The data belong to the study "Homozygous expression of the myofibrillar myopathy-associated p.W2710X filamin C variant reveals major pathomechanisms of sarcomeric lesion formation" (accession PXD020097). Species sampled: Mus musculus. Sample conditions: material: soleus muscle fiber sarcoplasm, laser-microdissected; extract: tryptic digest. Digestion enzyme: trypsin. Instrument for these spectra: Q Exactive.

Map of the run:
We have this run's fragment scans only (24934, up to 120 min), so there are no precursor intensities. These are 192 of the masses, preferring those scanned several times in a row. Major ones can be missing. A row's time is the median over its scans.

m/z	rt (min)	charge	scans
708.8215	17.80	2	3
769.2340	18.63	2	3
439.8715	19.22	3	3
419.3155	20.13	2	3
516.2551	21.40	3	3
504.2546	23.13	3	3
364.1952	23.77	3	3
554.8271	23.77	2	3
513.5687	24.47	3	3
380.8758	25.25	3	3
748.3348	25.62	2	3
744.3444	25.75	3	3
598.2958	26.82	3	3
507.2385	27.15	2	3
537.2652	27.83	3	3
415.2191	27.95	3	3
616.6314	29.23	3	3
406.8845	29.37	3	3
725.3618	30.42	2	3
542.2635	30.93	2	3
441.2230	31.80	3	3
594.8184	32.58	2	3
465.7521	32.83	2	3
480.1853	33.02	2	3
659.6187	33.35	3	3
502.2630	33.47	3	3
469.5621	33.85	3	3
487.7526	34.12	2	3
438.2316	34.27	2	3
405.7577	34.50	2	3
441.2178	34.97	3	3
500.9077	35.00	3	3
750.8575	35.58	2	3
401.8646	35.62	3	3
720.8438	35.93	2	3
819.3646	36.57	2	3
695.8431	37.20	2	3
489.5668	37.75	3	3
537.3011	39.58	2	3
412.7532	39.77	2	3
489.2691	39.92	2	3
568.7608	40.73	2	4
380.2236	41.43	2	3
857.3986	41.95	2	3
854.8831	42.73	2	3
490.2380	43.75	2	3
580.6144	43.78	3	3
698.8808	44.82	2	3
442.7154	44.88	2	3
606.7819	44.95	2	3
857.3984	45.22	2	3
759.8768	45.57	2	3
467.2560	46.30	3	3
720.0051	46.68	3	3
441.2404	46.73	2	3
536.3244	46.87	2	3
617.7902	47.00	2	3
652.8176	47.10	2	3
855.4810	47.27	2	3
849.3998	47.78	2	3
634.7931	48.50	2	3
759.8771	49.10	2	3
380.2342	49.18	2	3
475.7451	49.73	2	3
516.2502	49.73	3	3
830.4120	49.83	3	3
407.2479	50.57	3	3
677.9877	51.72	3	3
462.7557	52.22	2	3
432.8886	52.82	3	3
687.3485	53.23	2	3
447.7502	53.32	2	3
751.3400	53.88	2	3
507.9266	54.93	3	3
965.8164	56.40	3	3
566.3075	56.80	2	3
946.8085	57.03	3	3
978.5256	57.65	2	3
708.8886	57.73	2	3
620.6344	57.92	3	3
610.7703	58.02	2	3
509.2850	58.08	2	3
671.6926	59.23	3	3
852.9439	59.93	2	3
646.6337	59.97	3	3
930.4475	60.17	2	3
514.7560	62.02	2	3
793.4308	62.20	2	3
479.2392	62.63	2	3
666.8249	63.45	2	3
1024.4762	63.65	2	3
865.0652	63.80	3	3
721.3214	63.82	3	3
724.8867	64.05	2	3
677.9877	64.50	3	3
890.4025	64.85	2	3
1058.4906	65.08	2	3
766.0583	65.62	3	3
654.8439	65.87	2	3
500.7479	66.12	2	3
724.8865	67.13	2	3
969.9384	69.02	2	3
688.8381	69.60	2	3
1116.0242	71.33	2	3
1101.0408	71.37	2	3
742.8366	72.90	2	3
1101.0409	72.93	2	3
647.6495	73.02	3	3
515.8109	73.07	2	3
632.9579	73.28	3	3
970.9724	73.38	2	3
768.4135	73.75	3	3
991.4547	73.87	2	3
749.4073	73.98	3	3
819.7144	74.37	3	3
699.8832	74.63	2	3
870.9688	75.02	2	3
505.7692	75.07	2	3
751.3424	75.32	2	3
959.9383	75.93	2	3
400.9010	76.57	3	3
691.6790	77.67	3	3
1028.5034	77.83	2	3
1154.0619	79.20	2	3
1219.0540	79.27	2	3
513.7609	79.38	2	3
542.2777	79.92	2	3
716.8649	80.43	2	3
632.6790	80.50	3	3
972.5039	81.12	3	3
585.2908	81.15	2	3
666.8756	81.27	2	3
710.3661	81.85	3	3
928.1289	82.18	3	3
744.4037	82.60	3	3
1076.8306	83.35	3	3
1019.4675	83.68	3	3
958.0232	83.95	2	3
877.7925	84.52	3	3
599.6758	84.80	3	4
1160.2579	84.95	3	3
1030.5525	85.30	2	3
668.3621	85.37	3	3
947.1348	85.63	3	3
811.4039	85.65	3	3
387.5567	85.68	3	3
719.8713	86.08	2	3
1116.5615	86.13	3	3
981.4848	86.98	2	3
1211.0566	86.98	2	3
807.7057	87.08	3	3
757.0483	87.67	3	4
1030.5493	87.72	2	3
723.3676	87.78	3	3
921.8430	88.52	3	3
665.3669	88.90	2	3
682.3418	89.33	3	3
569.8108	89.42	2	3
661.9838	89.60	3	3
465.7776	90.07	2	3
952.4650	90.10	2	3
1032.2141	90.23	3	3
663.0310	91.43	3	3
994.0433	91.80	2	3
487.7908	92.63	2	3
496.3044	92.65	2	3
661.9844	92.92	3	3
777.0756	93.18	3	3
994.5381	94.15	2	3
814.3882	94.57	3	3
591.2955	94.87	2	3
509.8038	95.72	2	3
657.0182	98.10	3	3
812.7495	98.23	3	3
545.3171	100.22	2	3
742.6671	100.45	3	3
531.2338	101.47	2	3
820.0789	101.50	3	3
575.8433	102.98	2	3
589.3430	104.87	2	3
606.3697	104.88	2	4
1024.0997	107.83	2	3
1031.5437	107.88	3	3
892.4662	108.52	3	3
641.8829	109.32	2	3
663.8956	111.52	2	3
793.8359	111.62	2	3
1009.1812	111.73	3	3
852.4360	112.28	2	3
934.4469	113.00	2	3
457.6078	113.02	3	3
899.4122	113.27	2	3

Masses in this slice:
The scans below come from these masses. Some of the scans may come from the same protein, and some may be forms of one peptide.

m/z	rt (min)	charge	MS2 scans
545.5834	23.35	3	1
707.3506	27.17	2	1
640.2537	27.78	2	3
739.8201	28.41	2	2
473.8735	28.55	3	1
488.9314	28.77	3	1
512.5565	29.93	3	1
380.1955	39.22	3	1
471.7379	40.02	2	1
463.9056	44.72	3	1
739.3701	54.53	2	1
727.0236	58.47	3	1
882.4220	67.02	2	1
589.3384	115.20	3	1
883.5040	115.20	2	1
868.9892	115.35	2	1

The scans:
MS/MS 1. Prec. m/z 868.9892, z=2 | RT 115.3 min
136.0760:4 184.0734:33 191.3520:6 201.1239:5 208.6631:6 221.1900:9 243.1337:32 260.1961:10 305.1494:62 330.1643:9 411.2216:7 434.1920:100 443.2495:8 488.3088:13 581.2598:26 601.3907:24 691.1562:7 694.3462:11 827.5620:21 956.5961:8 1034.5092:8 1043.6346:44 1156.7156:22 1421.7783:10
Sequence: (fo)-YLEFISEIIIEVLK (confidence 90%)
Peak assignments: 136.0760 (imm Y), 201.1239 (int(IS)), 243.1337 (int(LE)), 260.1961 (y2), 305.1494 (b2), 330.1643 (int(ISE)), 434.1920 (b3), 443.2495 (int(ISEI)), 488.3088 (y4), 581.2598 (b4), 601.3907 (y5), 694.3462 (b5), 827.5620 (y7), 956.5961 (y8), 1043.6346 (y9), 1156.7156 (y10)

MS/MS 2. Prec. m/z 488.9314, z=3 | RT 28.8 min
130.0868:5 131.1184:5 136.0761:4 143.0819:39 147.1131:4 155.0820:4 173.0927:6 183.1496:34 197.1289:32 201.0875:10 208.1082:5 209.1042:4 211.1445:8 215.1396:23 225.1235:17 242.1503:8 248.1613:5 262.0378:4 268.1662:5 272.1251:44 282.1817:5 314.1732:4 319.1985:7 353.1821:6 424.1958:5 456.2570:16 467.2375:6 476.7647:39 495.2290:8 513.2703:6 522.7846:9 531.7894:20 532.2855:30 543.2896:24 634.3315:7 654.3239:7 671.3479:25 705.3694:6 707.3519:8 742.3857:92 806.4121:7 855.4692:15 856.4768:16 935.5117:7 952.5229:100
Sequence: AAEIQPLAQSHATK (confidence 99%)
Peak assignments: 130.0868 (y1-NH3), 143.0819 (b2), 147.1131 (y1), 155.0820 (int(AT-H2O)), 173.0927 (int(AT)), 183.1496 (int(PL-CO)), 201.0875 (int(AE)), 209.1042 (int(HA)), 211.1445 (int(PL)), 242.1503 (int(IQ)), 248.1613 (y2), 272.1251 (b3), 282.1817 (int(PLA)), 314.1732 (int(AEI)), 319.1985 (y3), 424.1958 (int(AQSH)), 456.2570 (y4), 476.7647 (y9^2), 513.2703 (b5), 531.7894 (y10-H2O^2), 532.2855 (y10-NH3^2), 543.2896 (y5), 634.3315 (int(PLAQSH)), 654.3239 (y6-NH3), 671.3479 (y6), 742.3857 (y7), 855.4692 (y8), 856.4768 (y8 13C), 952.5229 (y9)

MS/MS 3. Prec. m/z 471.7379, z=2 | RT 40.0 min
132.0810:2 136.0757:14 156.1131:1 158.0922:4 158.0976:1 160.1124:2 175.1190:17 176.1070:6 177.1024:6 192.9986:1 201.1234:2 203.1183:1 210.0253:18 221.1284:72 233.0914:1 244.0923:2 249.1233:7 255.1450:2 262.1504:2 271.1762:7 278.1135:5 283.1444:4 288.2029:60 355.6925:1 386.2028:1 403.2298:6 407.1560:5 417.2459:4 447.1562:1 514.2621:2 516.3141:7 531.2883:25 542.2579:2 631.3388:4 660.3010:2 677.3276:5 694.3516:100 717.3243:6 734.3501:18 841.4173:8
Sequence: no confident match

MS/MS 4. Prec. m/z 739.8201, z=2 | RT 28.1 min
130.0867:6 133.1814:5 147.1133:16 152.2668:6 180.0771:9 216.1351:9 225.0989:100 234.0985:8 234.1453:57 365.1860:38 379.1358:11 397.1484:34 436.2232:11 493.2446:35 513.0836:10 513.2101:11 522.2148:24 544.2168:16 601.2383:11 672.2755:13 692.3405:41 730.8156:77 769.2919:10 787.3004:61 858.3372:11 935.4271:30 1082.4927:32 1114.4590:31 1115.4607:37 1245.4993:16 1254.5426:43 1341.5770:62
Sequence: HSGDFGADAQGAMSK (confidence 99%)
Peak assignments: 130.0867 (y1-NH3), 147.1133 (y1), 216.1351 (y2-H2O), 225.0989 (b2), 234.1453 (y2), 365.1860 (y3), 379.1358 (b4-H2O), 397.1484 (b4), 436.2232 (y4), 493.2446 (y5), 513.2101 (b11-H2O^2), 522.2148 (b11^2), 544.2168 (b5), 601.2383 (b6), 672.2755 (b7), 692.3405 (y7), 730.8156 (p-H2O^2), 769.2919 (b8-H2O), 787.3004 (b8), 858.3372 (b9), 935.4271 (y10), 1082.4927 (y11), 1114.4590 (b12), 1115.4607 (b12 13C), 1245.4993 (b13), 1254.5426 (y13), 1341.5770 (y14)

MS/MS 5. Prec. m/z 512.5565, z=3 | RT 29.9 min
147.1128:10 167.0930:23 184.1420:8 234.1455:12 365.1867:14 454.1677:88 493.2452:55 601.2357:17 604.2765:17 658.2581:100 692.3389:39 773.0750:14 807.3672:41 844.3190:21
Relative to scan 4, this peptide measures about 57.02 Da heavier. The peaks in common include that scan's y1, y2, y3, y5 and y7. Shifted by that mass: that scan's b4 to 454.1677, b5 to 601.2357, b6 to 658.2581, b8 to 844.3190.
Sequence: (cam)-HSGDFGADAQGAMSK (confidence 65%); H(cam)SGDFGADAQGAMSK (confidence 5%)
Peak assignments, taking the likeliest candidate: 147.1128 (y1), 167.0930 (a1), 234.1455 (y2), 365.1867 (y3), 454.1677 (b4), 493.2452 (y5), 601.2357 (b5), 604.2765 (y6-NH3), 658.2581 (b6), 692.3389 (y7), 807.3672 (y8), 844.3190 (b8)

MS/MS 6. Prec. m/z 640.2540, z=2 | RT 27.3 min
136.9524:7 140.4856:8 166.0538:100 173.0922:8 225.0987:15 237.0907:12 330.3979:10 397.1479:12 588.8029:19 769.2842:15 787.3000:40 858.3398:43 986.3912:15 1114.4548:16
Relative to scan 4, this peptide measures about 199.13 Da lighter. Shared peaks include scan 4's b2, b4, b8, b9 and b12. Shifted by that mass: that scan's y3 to 166.0538 (y1 here), y4 to 237.0907 (y2 here).
Sequence: HSGDFGADAQGAM(ox) (confidence 99%)
Peak assignments: 166.0538 (y1), 173.0922 (y2-CH4SO), 225.0987 (b2), 237.0907 (y2), 397.1479 (b4), 769.2842 (b8-H2O), 787.3000 (b8), 858.3398 (b9), 986.3912 (b10), 1114.4548 (b12)

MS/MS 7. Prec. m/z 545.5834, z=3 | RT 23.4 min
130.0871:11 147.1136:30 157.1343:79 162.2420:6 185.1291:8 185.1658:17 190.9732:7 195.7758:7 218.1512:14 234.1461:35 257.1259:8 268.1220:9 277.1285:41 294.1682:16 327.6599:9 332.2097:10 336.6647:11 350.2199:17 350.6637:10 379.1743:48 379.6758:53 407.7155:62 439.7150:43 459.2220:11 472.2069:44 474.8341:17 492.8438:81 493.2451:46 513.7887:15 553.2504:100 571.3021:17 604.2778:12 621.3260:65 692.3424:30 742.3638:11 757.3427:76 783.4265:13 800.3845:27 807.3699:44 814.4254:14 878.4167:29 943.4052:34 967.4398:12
Compared with scan 4, the neutral mass is about 156.10 Da heavier. Recurring here: that scan's y1, y2, y5 and y7. Moved by the same mass: that scan's b4 to 553.2504 (b5 here), b6 to 757.3427 (b7 here), b8 to 943.4052 (b9 here).
Sequence: RHSGDFGADAQGAMSK (confidence 99%)
Peak assignments: 130.0871 (y1-NH3), 147.1136 (y1), 234.1461 (y2), 257.1259 (int(AQG)), 268.1220 (b5-H2O^2), 277.1285 (b5^2), 294.1682 (b2), 350.6637 (b6^2), 379.1743 (b7^2), 472.2069 (b9^2), 493.2451 (y5), 553.2504 (b5), 604.2778 (y6-NH3), 692.3424 (y7), 757.3427 (b7), 807.3699 (y8), 943.4052 (b9)

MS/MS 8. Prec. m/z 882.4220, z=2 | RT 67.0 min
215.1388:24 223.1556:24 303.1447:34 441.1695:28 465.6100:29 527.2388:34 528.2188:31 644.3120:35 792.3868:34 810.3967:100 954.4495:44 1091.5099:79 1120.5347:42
Sequence: ITSEELHYFVQNHF (confidence 90%)
Peak assignments: 215.1388 (b2), 303.1447 (y2), 527.2388 (y4-H2O), 528.2188 (y4-NH3), 644.3120 (y5), 792.3868 (b7-H2O), 810.3967 (b7), 954.4495 (y7), 1091.5099 (y8), 1120.5347 (b9)

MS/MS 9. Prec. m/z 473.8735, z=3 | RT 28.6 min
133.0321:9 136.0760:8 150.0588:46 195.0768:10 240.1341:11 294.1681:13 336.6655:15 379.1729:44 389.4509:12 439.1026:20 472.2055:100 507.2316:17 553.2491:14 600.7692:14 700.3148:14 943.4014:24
Relative to scan 7, the neutral mass is about 215.13 Da lighter. The peaks in common include scan 7's b2, b5, b7^2, b9 and b9^2.
Sequence: RHSGDFGADAQGAM (confidence 90%)
Peak assignments: 150.0588 (y1), 294.1681 (b2), 379.1729 (b7^2), 472.2055 (b9^2), 553.2491 (b5), 700.3148 (b6), 943.4014 (b9)

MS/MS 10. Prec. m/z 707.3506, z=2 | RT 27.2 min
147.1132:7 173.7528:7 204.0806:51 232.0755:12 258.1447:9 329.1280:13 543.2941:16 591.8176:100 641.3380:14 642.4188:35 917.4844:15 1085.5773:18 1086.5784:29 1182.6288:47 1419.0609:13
Sequence: C(cam)APPAYLTHQQK (confidence 90%)
Peak assignments: 147.1132 (y1), 204.0806 (a2), 232.0755 (b2), 258.1447 (y2-NH3), 329.1280 (b3), 543.2941 (y9^2), 591.8176 (y10^2), 641.3380 (y5), 917.4844 (y7), 1085.5773 (y9), 1182.6288 (y10)

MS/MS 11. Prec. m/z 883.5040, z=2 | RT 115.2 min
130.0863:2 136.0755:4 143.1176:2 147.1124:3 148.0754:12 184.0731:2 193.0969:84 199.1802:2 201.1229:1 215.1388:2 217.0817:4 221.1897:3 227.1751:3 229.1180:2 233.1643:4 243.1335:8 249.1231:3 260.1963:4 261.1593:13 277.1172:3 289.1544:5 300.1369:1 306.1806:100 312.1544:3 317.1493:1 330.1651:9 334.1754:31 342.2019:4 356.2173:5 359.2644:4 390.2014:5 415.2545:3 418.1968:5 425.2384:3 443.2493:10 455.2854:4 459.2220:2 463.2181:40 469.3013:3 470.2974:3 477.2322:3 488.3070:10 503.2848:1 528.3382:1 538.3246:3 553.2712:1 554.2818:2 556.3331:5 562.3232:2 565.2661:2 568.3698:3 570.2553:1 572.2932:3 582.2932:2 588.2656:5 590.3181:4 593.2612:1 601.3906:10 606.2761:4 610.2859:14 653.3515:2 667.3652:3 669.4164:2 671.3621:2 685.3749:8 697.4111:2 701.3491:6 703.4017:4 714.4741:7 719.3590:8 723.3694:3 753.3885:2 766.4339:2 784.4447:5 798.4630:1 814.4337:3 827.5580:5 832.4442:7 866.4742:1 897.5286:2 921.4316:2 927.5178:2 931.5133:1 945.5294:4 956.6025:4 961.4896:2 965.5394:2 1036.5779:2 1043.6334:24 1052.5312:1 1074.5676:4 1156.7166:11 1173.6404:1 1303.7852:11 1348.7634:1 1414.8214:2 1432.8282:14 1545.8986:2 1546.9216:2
Against scan 1, the neutral mass is about 29.03 Da heavier. Shared peaks include that scan's y2, y4, y5, y7, y8, y9 and y10. Moved by the same mass: that scan's b2 to 334.1754, b3 to 463.2181, b4 to 610.2859, b5 to 723.3694.
Sequence: (cam)-YLEFISEIIIEVLK (confidence 85%)
Peak assignments: 130.0863 (y1-NH3), 136.0755 (imm Y), 147.1124 (y1), 193.0969 (a1), 199.1802 (int(II-CO)), 201.1229 (int(IS)), 215.1388 (int(LE-CO)), 217.0817 (int(SE)), 227.1751 (int(II)), 229.1180 (int(EV)), 233.1643 (int(FI-CO)), 243.1335 (int(LE)), 249.1231 (int(EF-CO)), 260.1963 (y2), 261.1593 (int(FI)), 277.1172 (int(EF)), 306.1806 (a2), 312.1544 (int(ISE-H2O)), 330.1651 (int(ISE)), 334.1754 (b2), 342.2019 (int(IEV)), 356.2173 (int(EII)), 359.2644 (y3), 390.2014 (int(LEF)), 443.2493 (int(ISEI)), 455.2854 (int(IIEV)), 463.2181 (b3), 469.3013 (int(EIII)), 470.2974 (y4-H2O), 477.2322 (int(EFIS)), 488.3070 (y4), 503.2848 (int(LEFI)), 582.2932 (a4), 601.3906 (y5), 610.2859 (b4), 714.4741 (y6), 723.3694 (b5), 827.5580 (y7), 921.4316 (b7-H2O), 956.6025 (y8), 1043.6334 (y9), 1052.5312 (b8), 1156.7166 (y10), 1303.7852 (y11), 1414.8214 (y12-H2O), 1432.8282 (y12), 1545.8986 (y13)

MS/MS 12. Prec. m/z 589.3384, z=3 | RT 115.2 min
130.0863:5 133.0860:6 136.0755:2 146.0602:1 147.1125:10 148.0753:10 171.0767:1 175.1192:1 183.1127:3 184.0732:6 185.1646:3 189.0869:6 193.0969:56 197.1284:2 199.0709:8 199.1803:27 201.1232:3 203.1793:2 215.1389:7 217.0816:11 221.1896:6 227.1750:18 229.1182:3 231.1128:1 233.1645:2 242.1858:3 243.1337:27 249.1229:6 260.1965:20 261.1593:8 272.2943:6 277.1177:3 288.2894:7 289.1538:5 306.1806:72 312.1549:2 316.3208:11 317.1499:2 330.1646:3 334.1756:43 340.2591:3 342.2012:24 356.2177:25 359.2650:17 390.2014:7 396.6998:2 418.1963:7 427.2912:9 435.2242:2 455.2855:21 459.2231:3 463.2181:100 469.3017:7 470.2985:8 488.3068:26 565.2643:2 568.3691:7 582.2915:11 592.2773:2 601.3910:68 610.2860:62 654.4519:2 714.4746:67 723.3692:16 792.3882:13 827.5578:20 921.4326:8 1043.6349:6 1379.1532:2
The same neutral mass as scan 11, at another charge and at about the same time. Recurring here: scan 11's y1, y2, y3, y4, y5, y6, y7 and y9.
Sequence: (cam)-YLEFISEIIIEVLK (confidence 75%)
Peak assignments: 130.0863 (y1-NH3), 136.0755 (imm Y), 147.1125 (y1), 183.1127 (int(IS-H2O)), 189.0869 (int(SE-CO)), 193.0969 (a1), 199.0709 (int(SE-H2O)), 199.1803 (int(II-CO)), 201.1232 (int(IS)), 215.1389 (int(LE-CO)), 217.0816 (int(SE)), 227.1750 (int(II)), 229.1182 (int(EV)), 233.1645 (int(FI-CO)), 242.1858 (y2-H2O), 243.1337 (int(LE)), 249.1229 (int(EF-CO)), 260.1965 (y2), 261.1593 (int(FI)), 277.1177 (int(EF)), 306.1806 (a2), 312.1549 (int(ISE-H2O)), 330.1646 (int(ISE)), 334.1756 (b2), 340.2591 (int(III)), 342.2012 (int(IEV)), 356.2177 (int(EII)), 359.2650 (y3), 390.2014 (int(LEF)), 435.2242 (a3), 455.2855 (int(IIEV)), 463.2181 (b3), 469.3017 (int(EIII)), 470.2985 (y4-H2O), 488.3068 (y4), 582.2915 (a4), 592.2773 (b4-H2O), 601.3910 (y5), 610.2860 (b4), 714.4746 (y6), 723.3692 (b5), 792.3882 (b6-H2O), 827.5578 (y7), 921.4326 (b7-H2O), 1043.6349 (y9)

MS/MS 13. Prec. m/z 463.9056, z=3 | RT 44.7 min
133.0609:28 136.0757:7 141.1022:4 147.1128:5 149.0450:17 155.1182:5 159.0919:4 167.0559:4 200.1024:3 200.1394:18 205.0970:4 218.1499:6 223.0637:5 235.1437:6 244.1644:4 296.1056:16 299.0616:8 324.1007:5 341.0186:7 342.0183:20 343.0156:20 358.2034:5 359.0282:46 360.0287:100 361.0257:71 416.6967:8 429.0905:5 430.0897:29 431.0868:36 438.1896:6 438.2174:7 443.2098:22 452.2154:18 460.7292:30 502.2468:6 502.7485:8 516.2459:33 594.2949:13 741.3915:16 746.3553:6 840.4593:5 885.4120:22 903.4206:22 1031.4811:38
Sequence: NWHHGLSAQILN (confidence 80%)
Peak assignments: 133.0609 (y1), 159.0919 (imm W), 416.6967 (b7^2), 438.1896 (b3), 443.2098 (b8-H2O^2), 452.2154 (b8^2), 516.2459 (b9^2), 885.4120 (b8-H2O), 903.4206 (b8), 1031.4811 (b9)

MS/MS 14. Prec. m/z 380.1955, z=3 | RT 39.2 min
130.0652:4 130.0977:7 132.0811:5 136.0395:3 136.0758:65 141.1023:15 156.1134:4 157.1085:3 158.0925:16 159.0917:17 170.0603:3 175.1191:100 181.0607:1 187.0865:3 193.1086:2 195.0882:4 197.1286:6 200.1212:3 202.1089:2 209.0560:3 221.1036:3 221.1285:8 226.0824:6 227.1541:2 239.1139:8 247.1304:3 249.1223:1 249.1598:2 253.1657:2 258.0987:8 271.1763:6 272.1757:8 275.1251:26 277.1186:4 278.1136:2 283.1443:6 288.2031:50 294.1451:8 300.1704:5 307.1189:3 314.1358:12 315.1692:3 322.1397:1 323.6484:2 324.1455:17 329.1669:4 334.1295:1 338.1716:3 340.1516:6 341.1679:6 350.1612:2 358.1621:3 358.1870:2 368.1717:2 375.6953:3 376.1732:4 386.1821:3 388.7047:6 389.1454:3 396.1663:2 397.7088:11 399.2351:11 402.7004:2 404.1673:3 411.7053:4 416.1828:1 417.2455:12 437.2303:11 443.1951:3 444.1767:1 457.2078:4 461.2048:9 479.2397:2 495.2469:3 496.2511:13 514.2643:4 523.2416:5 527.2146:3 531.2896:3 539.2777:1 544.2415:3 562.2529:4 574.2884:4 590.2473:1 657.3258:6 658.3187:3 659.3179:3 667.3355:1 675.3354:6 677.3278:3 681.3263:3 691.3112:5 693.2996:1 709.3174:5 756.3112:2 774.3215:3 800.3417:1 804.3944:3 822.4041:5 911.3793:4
Sequence: KSTFEELER (confidence 50%); KSTFEEELR (confidence 30%)
Peak assignments, taking the likeliest candidate: 157.1085 (y1-H2O), 158.0925 (y1-NH3), 159.0917 (b3^2), 175.1191 (y1), 200.1212 (y3-H2O^2), 329.1669 (y5-H2O^2), 338.1716 (y5^2), 399.2351 (y3-H2O), 402.7004 (y6-H2O^2), 411.7053 (y6^2), 417.2455 (y3), 657.3258 (y5-H2O), 675.3354 (y5), 804.3944 (y6-H2O), 822.4041 (y6)

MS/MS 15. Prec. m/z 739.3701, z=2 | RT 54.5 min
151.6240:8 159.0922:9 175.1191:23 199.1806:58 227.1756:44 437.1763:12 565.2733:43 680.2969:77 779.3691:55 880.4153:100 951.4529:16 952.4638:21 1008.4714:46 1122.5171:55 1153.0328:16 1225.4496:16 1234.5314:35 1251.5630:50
Sequence: LLENGATVDFQDR (confidence 99%)
Peak assignments: 175.1191 (y1), 199.1806 (a2), 227.1756 (b2), 565.2733 (y4), 680.2969 (y5), 779.3691 (y6), 880.4153 (y7), 951.4529 (y8), 1008.4714 (y9), 1122.5171 (y10), 1234.5314 (y11-NH3), 1251.5630 (y11)

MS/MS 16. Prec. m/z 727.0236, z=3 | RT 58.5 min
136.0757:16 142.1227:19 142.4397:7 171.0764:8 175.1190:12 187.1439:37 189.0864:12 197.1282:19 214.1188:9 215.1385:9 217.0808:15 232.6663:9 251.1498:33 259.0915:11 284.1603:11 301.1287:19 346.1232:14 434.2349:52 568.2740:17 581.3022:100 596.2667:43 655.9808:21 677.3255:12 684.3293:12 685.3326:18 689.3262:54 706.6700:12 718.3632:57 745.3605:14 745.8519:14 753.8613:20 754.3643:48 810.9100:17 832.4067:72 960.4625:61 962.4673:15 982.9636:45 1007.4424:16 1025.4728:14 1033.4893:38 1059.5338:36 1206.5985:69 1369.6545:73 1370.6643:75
Compared with scan 8, this peptide measures about 415.22 Da heavier. Shared peaks include scan 8's b2. Moved by the same mass: scan 8's y2 to 718.3632 (y6 here), y5 to 1059.5338 (y9 here), y7 to 1369.6545 (y11 here).
Sequence: ITSEELHYFVQNHFTSAR (confidence 99%)
Peak assignments: 136.0757 (imm Y), 171.0764 (int(TS-H2O)), 175.1190 (y1), 187.1439 (a2), 189.0864 (int(TS)), 197.1282 (b2-H2O), 215.1385 (b2), 217.0808 (int(SE)), 251.1498 (int(LH)), 259.0915 (int(EE)), 284.1603 (b3-H2O), 301.1287 (int(HY)), 346.1232 (int(SEE)), 434.2349 (y4), 581.3022 (y5), 685.3326 (y11^2), 689.3262 (y17^3), 718.3632 (y6), 745.3605 (y12-NH3^2), 753.8613 (y12^2), 832.4067 (y7), 960.4625 (y8), 982.9636 (y16^2), 1033.4893 (y17^2), 1059.5338 (y9), 1206.5985 (y10), 1369.6545 (y11), 1370.6643 (y11 13C)

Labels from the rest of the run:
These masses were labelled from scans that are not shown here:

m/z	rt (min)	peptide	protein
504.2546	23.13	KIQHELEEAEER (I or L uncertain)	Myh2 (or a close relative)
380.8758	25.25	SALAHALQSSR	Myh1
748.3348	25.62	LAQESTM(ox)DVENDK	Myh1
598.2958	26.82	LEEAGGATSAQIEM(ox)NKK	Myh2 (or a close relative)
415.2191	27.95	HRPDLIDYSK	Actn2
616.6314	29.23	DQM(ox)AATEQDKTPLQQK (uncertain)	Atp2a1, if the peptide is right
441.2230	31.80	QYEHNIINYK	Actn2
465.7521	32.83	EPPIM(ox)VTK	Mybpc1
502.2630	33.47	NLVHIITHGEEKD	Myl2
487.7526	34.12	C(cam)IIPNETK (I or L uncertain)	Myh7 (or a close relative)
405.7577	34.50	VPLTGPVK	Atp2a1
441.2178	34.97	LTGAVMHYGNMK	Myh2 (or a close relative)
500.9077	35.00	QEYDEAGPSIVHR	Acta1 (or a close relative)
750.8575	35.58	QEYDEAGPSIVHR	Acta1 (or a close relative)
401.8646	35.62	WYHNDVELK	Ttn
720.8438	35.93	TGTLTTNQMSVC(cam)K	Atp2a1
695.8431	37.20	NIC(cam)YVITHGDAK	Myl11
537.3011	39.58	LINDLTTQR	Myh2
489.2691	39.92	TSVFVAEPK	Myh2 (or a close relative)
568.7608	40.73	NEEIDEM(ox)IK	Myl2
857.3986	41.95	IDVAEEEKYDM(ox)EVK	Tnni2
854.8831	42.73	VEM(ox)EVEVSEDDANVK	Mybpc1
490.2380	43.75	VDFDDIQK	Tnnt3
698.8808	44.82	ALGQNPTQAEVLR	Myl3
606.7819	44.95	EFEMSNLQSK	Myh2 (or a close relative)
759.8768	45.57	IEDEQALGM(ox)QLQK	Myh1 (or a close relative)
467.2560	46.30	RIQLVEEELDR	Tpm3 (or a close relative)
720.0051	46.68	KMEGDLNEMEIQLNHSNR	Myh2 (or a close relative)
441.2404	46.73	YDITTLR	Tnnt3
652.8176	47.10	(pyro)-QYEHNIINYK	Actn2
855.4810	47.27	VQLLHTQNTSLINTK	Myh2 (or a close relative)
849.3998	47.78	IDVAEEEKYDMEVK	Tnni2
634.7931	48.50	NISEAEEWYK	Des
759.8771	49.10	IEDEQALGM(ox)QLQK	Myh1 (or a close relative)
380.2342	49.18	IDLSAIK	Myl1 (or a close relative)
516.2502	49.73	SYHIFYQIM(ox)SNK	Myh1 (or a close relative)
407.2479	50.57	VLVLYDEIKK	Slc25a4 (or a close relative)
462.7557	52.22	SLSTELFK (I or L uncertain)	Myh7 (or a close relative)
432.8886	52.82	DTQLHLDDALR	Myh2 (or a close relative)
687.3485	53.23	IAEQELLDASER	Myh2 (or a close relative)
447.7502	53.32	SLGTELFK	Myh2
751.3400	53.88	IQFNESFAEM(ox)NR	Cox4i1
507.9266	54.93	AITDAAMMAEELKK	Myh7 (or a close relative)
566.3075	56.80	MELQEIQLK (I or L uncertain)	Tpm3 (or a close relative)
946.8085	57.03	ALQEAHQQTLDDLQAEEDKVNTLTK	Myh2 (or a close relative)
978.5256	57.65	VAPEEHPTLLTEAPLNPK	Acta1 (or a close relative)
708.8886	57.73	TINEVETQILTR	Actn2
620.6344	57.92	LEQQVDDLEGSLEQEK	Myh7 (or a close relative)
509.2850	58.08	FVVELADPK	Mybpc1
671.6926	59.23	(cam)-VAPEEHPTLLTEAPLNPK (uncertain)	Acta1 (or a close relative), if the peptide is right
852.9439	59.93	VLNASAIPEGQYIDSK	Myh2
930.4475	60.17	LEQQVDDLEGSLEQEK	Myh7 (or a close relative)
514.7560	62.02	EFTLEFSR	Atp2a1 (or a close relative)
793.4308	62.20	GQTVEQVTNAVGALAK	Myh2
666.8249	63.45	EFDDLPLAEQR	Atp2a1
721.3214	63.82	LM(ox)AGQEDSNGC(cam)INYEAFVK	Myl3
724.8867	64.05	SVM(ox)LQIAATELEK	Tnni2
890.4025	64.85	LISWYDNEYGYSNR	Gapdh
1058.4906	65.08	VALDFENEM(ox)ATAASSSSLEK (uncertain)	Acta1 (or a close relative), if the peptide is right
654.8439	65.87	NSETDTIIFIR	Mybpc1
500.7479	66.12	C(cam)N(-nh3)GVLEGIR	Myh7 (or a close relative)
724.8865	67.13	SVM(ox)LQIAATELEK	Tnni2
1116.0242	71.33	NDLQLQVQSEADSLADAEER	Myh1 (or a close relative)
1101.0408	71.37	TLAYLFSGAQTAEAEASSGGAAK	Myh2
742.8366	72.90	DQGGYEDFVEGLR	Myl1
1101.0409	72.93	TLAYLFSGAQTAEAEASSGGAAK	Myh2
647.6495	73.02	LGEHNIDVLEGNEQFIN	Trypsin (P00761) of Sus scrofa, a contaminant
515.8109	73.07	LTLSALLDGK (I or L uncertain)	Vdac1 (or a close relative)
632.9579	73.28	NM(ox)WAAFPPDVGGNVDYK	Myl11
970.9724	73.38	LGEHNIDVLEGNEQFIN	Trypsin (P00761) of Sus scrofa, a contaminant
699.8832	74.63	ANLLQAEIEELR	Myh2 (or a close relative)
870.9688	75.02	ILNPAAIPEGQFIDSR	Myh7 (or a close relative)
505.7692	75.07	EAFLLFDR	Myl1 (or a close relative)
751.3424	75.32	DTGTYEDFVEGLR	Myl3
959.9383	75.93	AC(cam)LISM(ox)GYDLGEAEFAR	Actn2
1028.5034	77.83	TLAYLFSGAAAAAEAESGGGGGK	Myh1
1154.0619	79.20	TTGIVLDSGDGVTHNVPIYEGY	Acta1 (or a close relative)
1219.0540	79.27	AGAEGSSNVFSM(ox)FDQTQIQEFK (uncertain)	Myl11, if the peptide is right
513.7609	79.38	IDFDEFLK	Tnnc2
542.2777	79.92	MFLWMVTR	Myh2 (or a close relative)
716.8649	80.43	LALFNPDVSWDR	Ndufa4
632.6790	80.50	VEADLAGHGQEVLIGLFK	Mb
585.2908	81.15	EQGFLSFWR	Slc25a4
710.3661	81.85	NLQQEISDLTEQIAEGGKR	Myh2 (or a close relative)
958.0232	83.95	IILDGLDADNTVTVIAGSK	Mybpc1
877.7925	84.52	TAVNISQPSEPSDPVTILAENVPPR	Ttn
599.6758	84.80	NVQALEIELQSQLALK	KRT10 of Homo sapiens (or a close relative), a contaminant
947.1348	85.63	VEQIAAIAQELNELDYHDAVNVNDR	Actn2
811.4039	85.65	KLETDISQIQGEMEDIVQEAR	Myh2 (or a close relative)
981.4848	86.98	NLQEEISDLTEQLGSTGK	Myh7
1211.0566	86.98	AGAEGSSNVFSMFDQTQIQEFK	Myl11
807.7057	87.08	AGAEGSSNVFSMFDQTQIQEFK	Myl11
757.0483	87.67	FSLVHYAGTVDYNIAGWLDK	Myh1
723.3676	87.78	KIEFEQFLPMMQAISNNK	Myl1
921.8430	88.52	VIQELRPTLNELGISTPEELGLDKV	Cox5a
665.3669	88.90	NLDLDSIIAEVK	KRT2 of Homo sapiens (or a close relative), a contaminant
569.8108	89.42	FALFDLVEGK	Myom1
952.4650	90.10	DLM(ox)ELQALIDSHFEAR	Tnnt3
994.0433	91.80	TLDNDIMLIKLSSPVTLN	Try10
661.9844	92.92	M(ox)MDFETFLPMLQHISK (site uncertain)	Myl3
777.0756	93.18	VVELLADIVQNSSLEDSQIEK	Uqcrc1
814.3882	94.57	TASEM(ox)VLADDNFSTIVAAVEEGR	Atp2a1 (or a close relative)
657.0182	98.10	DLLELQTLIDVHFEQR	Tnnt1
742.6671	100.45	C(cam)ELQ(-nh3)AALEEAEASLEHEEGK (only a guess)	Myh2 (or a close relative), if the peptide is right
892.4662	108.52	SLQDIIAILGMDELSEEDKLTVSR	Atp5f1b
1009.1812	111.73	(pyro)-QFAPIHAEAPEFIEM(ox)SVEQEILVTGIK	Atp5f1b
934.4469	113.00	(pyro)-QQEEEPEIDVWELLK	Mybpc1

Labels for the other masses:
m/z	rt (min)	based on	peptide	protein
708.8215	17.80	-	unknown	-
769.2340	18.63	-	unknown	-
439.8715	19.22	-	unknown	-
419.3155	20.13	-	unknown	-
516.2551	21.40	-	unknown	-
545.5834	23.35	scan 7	RHSGDFGADAQGAMSK	Mb
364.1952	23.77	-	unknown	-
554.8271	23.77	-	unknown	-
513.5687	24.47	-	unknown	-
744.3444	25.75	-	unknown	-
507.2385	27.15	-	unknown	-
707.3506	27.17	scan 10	C(cam)APPAYLTHQQK	Ndufb9
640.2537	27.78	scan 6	HSGDFGADAQGAM(ox)	Mb
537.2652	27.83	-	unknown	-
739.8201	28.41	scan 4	HSGDFGADAQGAMSK	Mb
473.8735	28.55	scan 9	RHSGDFGADAQGAM	Mb
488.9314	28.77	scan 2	AAEIQPLAQSHATK	Mb
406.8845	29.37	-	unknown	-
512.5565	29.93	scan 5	(cam)-HSGDFGADAQGAMSK (uncertain)	Mb, if the peptide is right
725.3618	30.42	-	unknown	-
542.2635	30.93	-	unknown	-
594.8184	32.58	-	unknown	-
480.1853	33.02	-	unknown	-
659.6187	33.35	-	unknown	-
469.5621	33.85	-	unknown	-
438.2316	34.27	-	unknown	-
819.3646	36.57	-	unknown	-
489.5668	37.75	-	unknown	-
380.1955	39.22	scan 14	KSTFEELER (only a guess)	Nexn, if the peptide is right
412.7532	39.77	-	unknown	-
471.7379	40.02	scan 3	unknown	-
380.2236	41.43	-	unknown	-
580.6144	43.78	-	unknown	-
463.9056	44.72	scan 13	NWHHGLSAQILN (uncertain)	Ldb3, if the peptide is right
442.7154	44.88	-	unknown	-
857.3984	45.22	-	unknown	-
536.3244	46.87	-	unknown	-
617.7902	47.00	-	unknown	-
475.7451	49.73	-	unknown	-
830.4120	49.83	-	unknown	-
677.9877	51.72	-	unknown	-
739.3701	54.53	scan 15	LLENGATVDFQDR	Ankrd2
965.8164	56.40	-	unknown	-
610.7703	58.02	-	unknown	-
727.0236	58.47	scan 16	ITSEELHYFVQNHFTSAR	Uqcrc2
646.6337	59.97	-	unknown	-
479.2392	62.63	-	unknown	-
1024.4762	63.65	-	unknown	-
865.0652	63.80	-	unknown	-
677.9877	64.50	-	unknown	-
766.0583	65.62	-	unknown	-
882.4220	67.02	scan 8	ITSEELHYFVQNHF	Uqcrc2
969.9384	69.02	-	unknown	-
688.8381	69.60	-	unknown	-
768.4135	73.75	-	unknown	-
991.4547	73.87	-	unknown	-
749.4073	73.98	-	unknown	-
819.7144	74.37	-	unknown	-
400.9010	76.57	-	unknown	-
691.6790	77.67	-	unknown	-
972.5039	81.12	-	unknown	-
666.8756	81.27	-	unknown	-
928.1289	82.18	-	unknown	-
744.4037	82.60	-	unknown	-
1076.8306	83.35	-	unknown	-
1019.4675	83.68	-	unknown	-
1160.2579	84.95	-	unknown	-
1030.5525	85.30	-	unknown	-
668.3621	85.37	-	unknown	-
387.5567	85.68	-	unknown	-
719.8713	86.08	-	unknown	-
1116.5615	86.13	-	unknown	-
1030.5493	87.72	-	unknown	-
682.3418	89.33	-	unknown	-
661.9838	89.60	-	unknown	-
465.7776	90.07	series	probably a PEG-type polymer or detergent, in a series with steps of C2H4O	-
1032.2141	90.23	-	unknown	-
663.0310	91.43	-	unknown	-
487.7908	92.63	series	probably a PEG-type polymer or detergent, in a series with steps of C2H4O	-
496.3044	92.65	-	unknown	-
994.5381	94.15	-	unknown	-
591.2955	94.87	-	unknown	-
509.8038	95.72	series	probably a PEG-type polymer or detergent, in a series with steps of C2H4O	-
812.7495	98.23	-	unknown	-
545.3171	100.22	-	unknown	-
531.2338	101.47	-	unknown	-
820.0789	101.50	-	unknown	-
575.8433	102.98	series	probably a PEG-type polymer or detergent, in a series with steps of C2H4O	-
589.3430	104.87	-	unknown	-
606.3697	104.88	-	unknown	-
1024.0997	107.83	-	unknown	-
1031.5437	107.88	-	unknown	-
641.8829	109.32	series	probably a PEG-type polymer or detergent, in a series with steps of C2H4O	-
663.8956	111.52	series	probably a PEG-type polymer or detergent, in a series with steps of C2H4O	-
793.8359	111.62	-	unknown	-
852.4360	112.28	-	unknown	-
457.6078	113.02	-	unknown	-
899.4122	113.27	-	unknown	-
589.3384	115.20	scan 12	(cam)-YLEFISEIIIEVLK (uncertain)	Mb, if the peptide is right
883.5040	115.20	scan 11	(cam)-YLEFISEIIIEVLK	Mb
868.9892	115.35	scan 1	(fo)-YLEFISEIIIEVLK	Mb

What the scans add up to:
- Scans 1, 2, 4, 6, 7, 9 and 11: 6 peptides of Myoglobin (Mb, P04247). These scans cover residues 84-97, 104-117 and 119-134 of its 154 residues. Scans 5 and 12 may belong here too.
- Scans 8 and 16: 2 peptides of Cytochrome b-c1 complex subunit 2, mitochondrial (Uqcrc2, Q9DB77). These scans cover residues 200-217 of its 453 residues.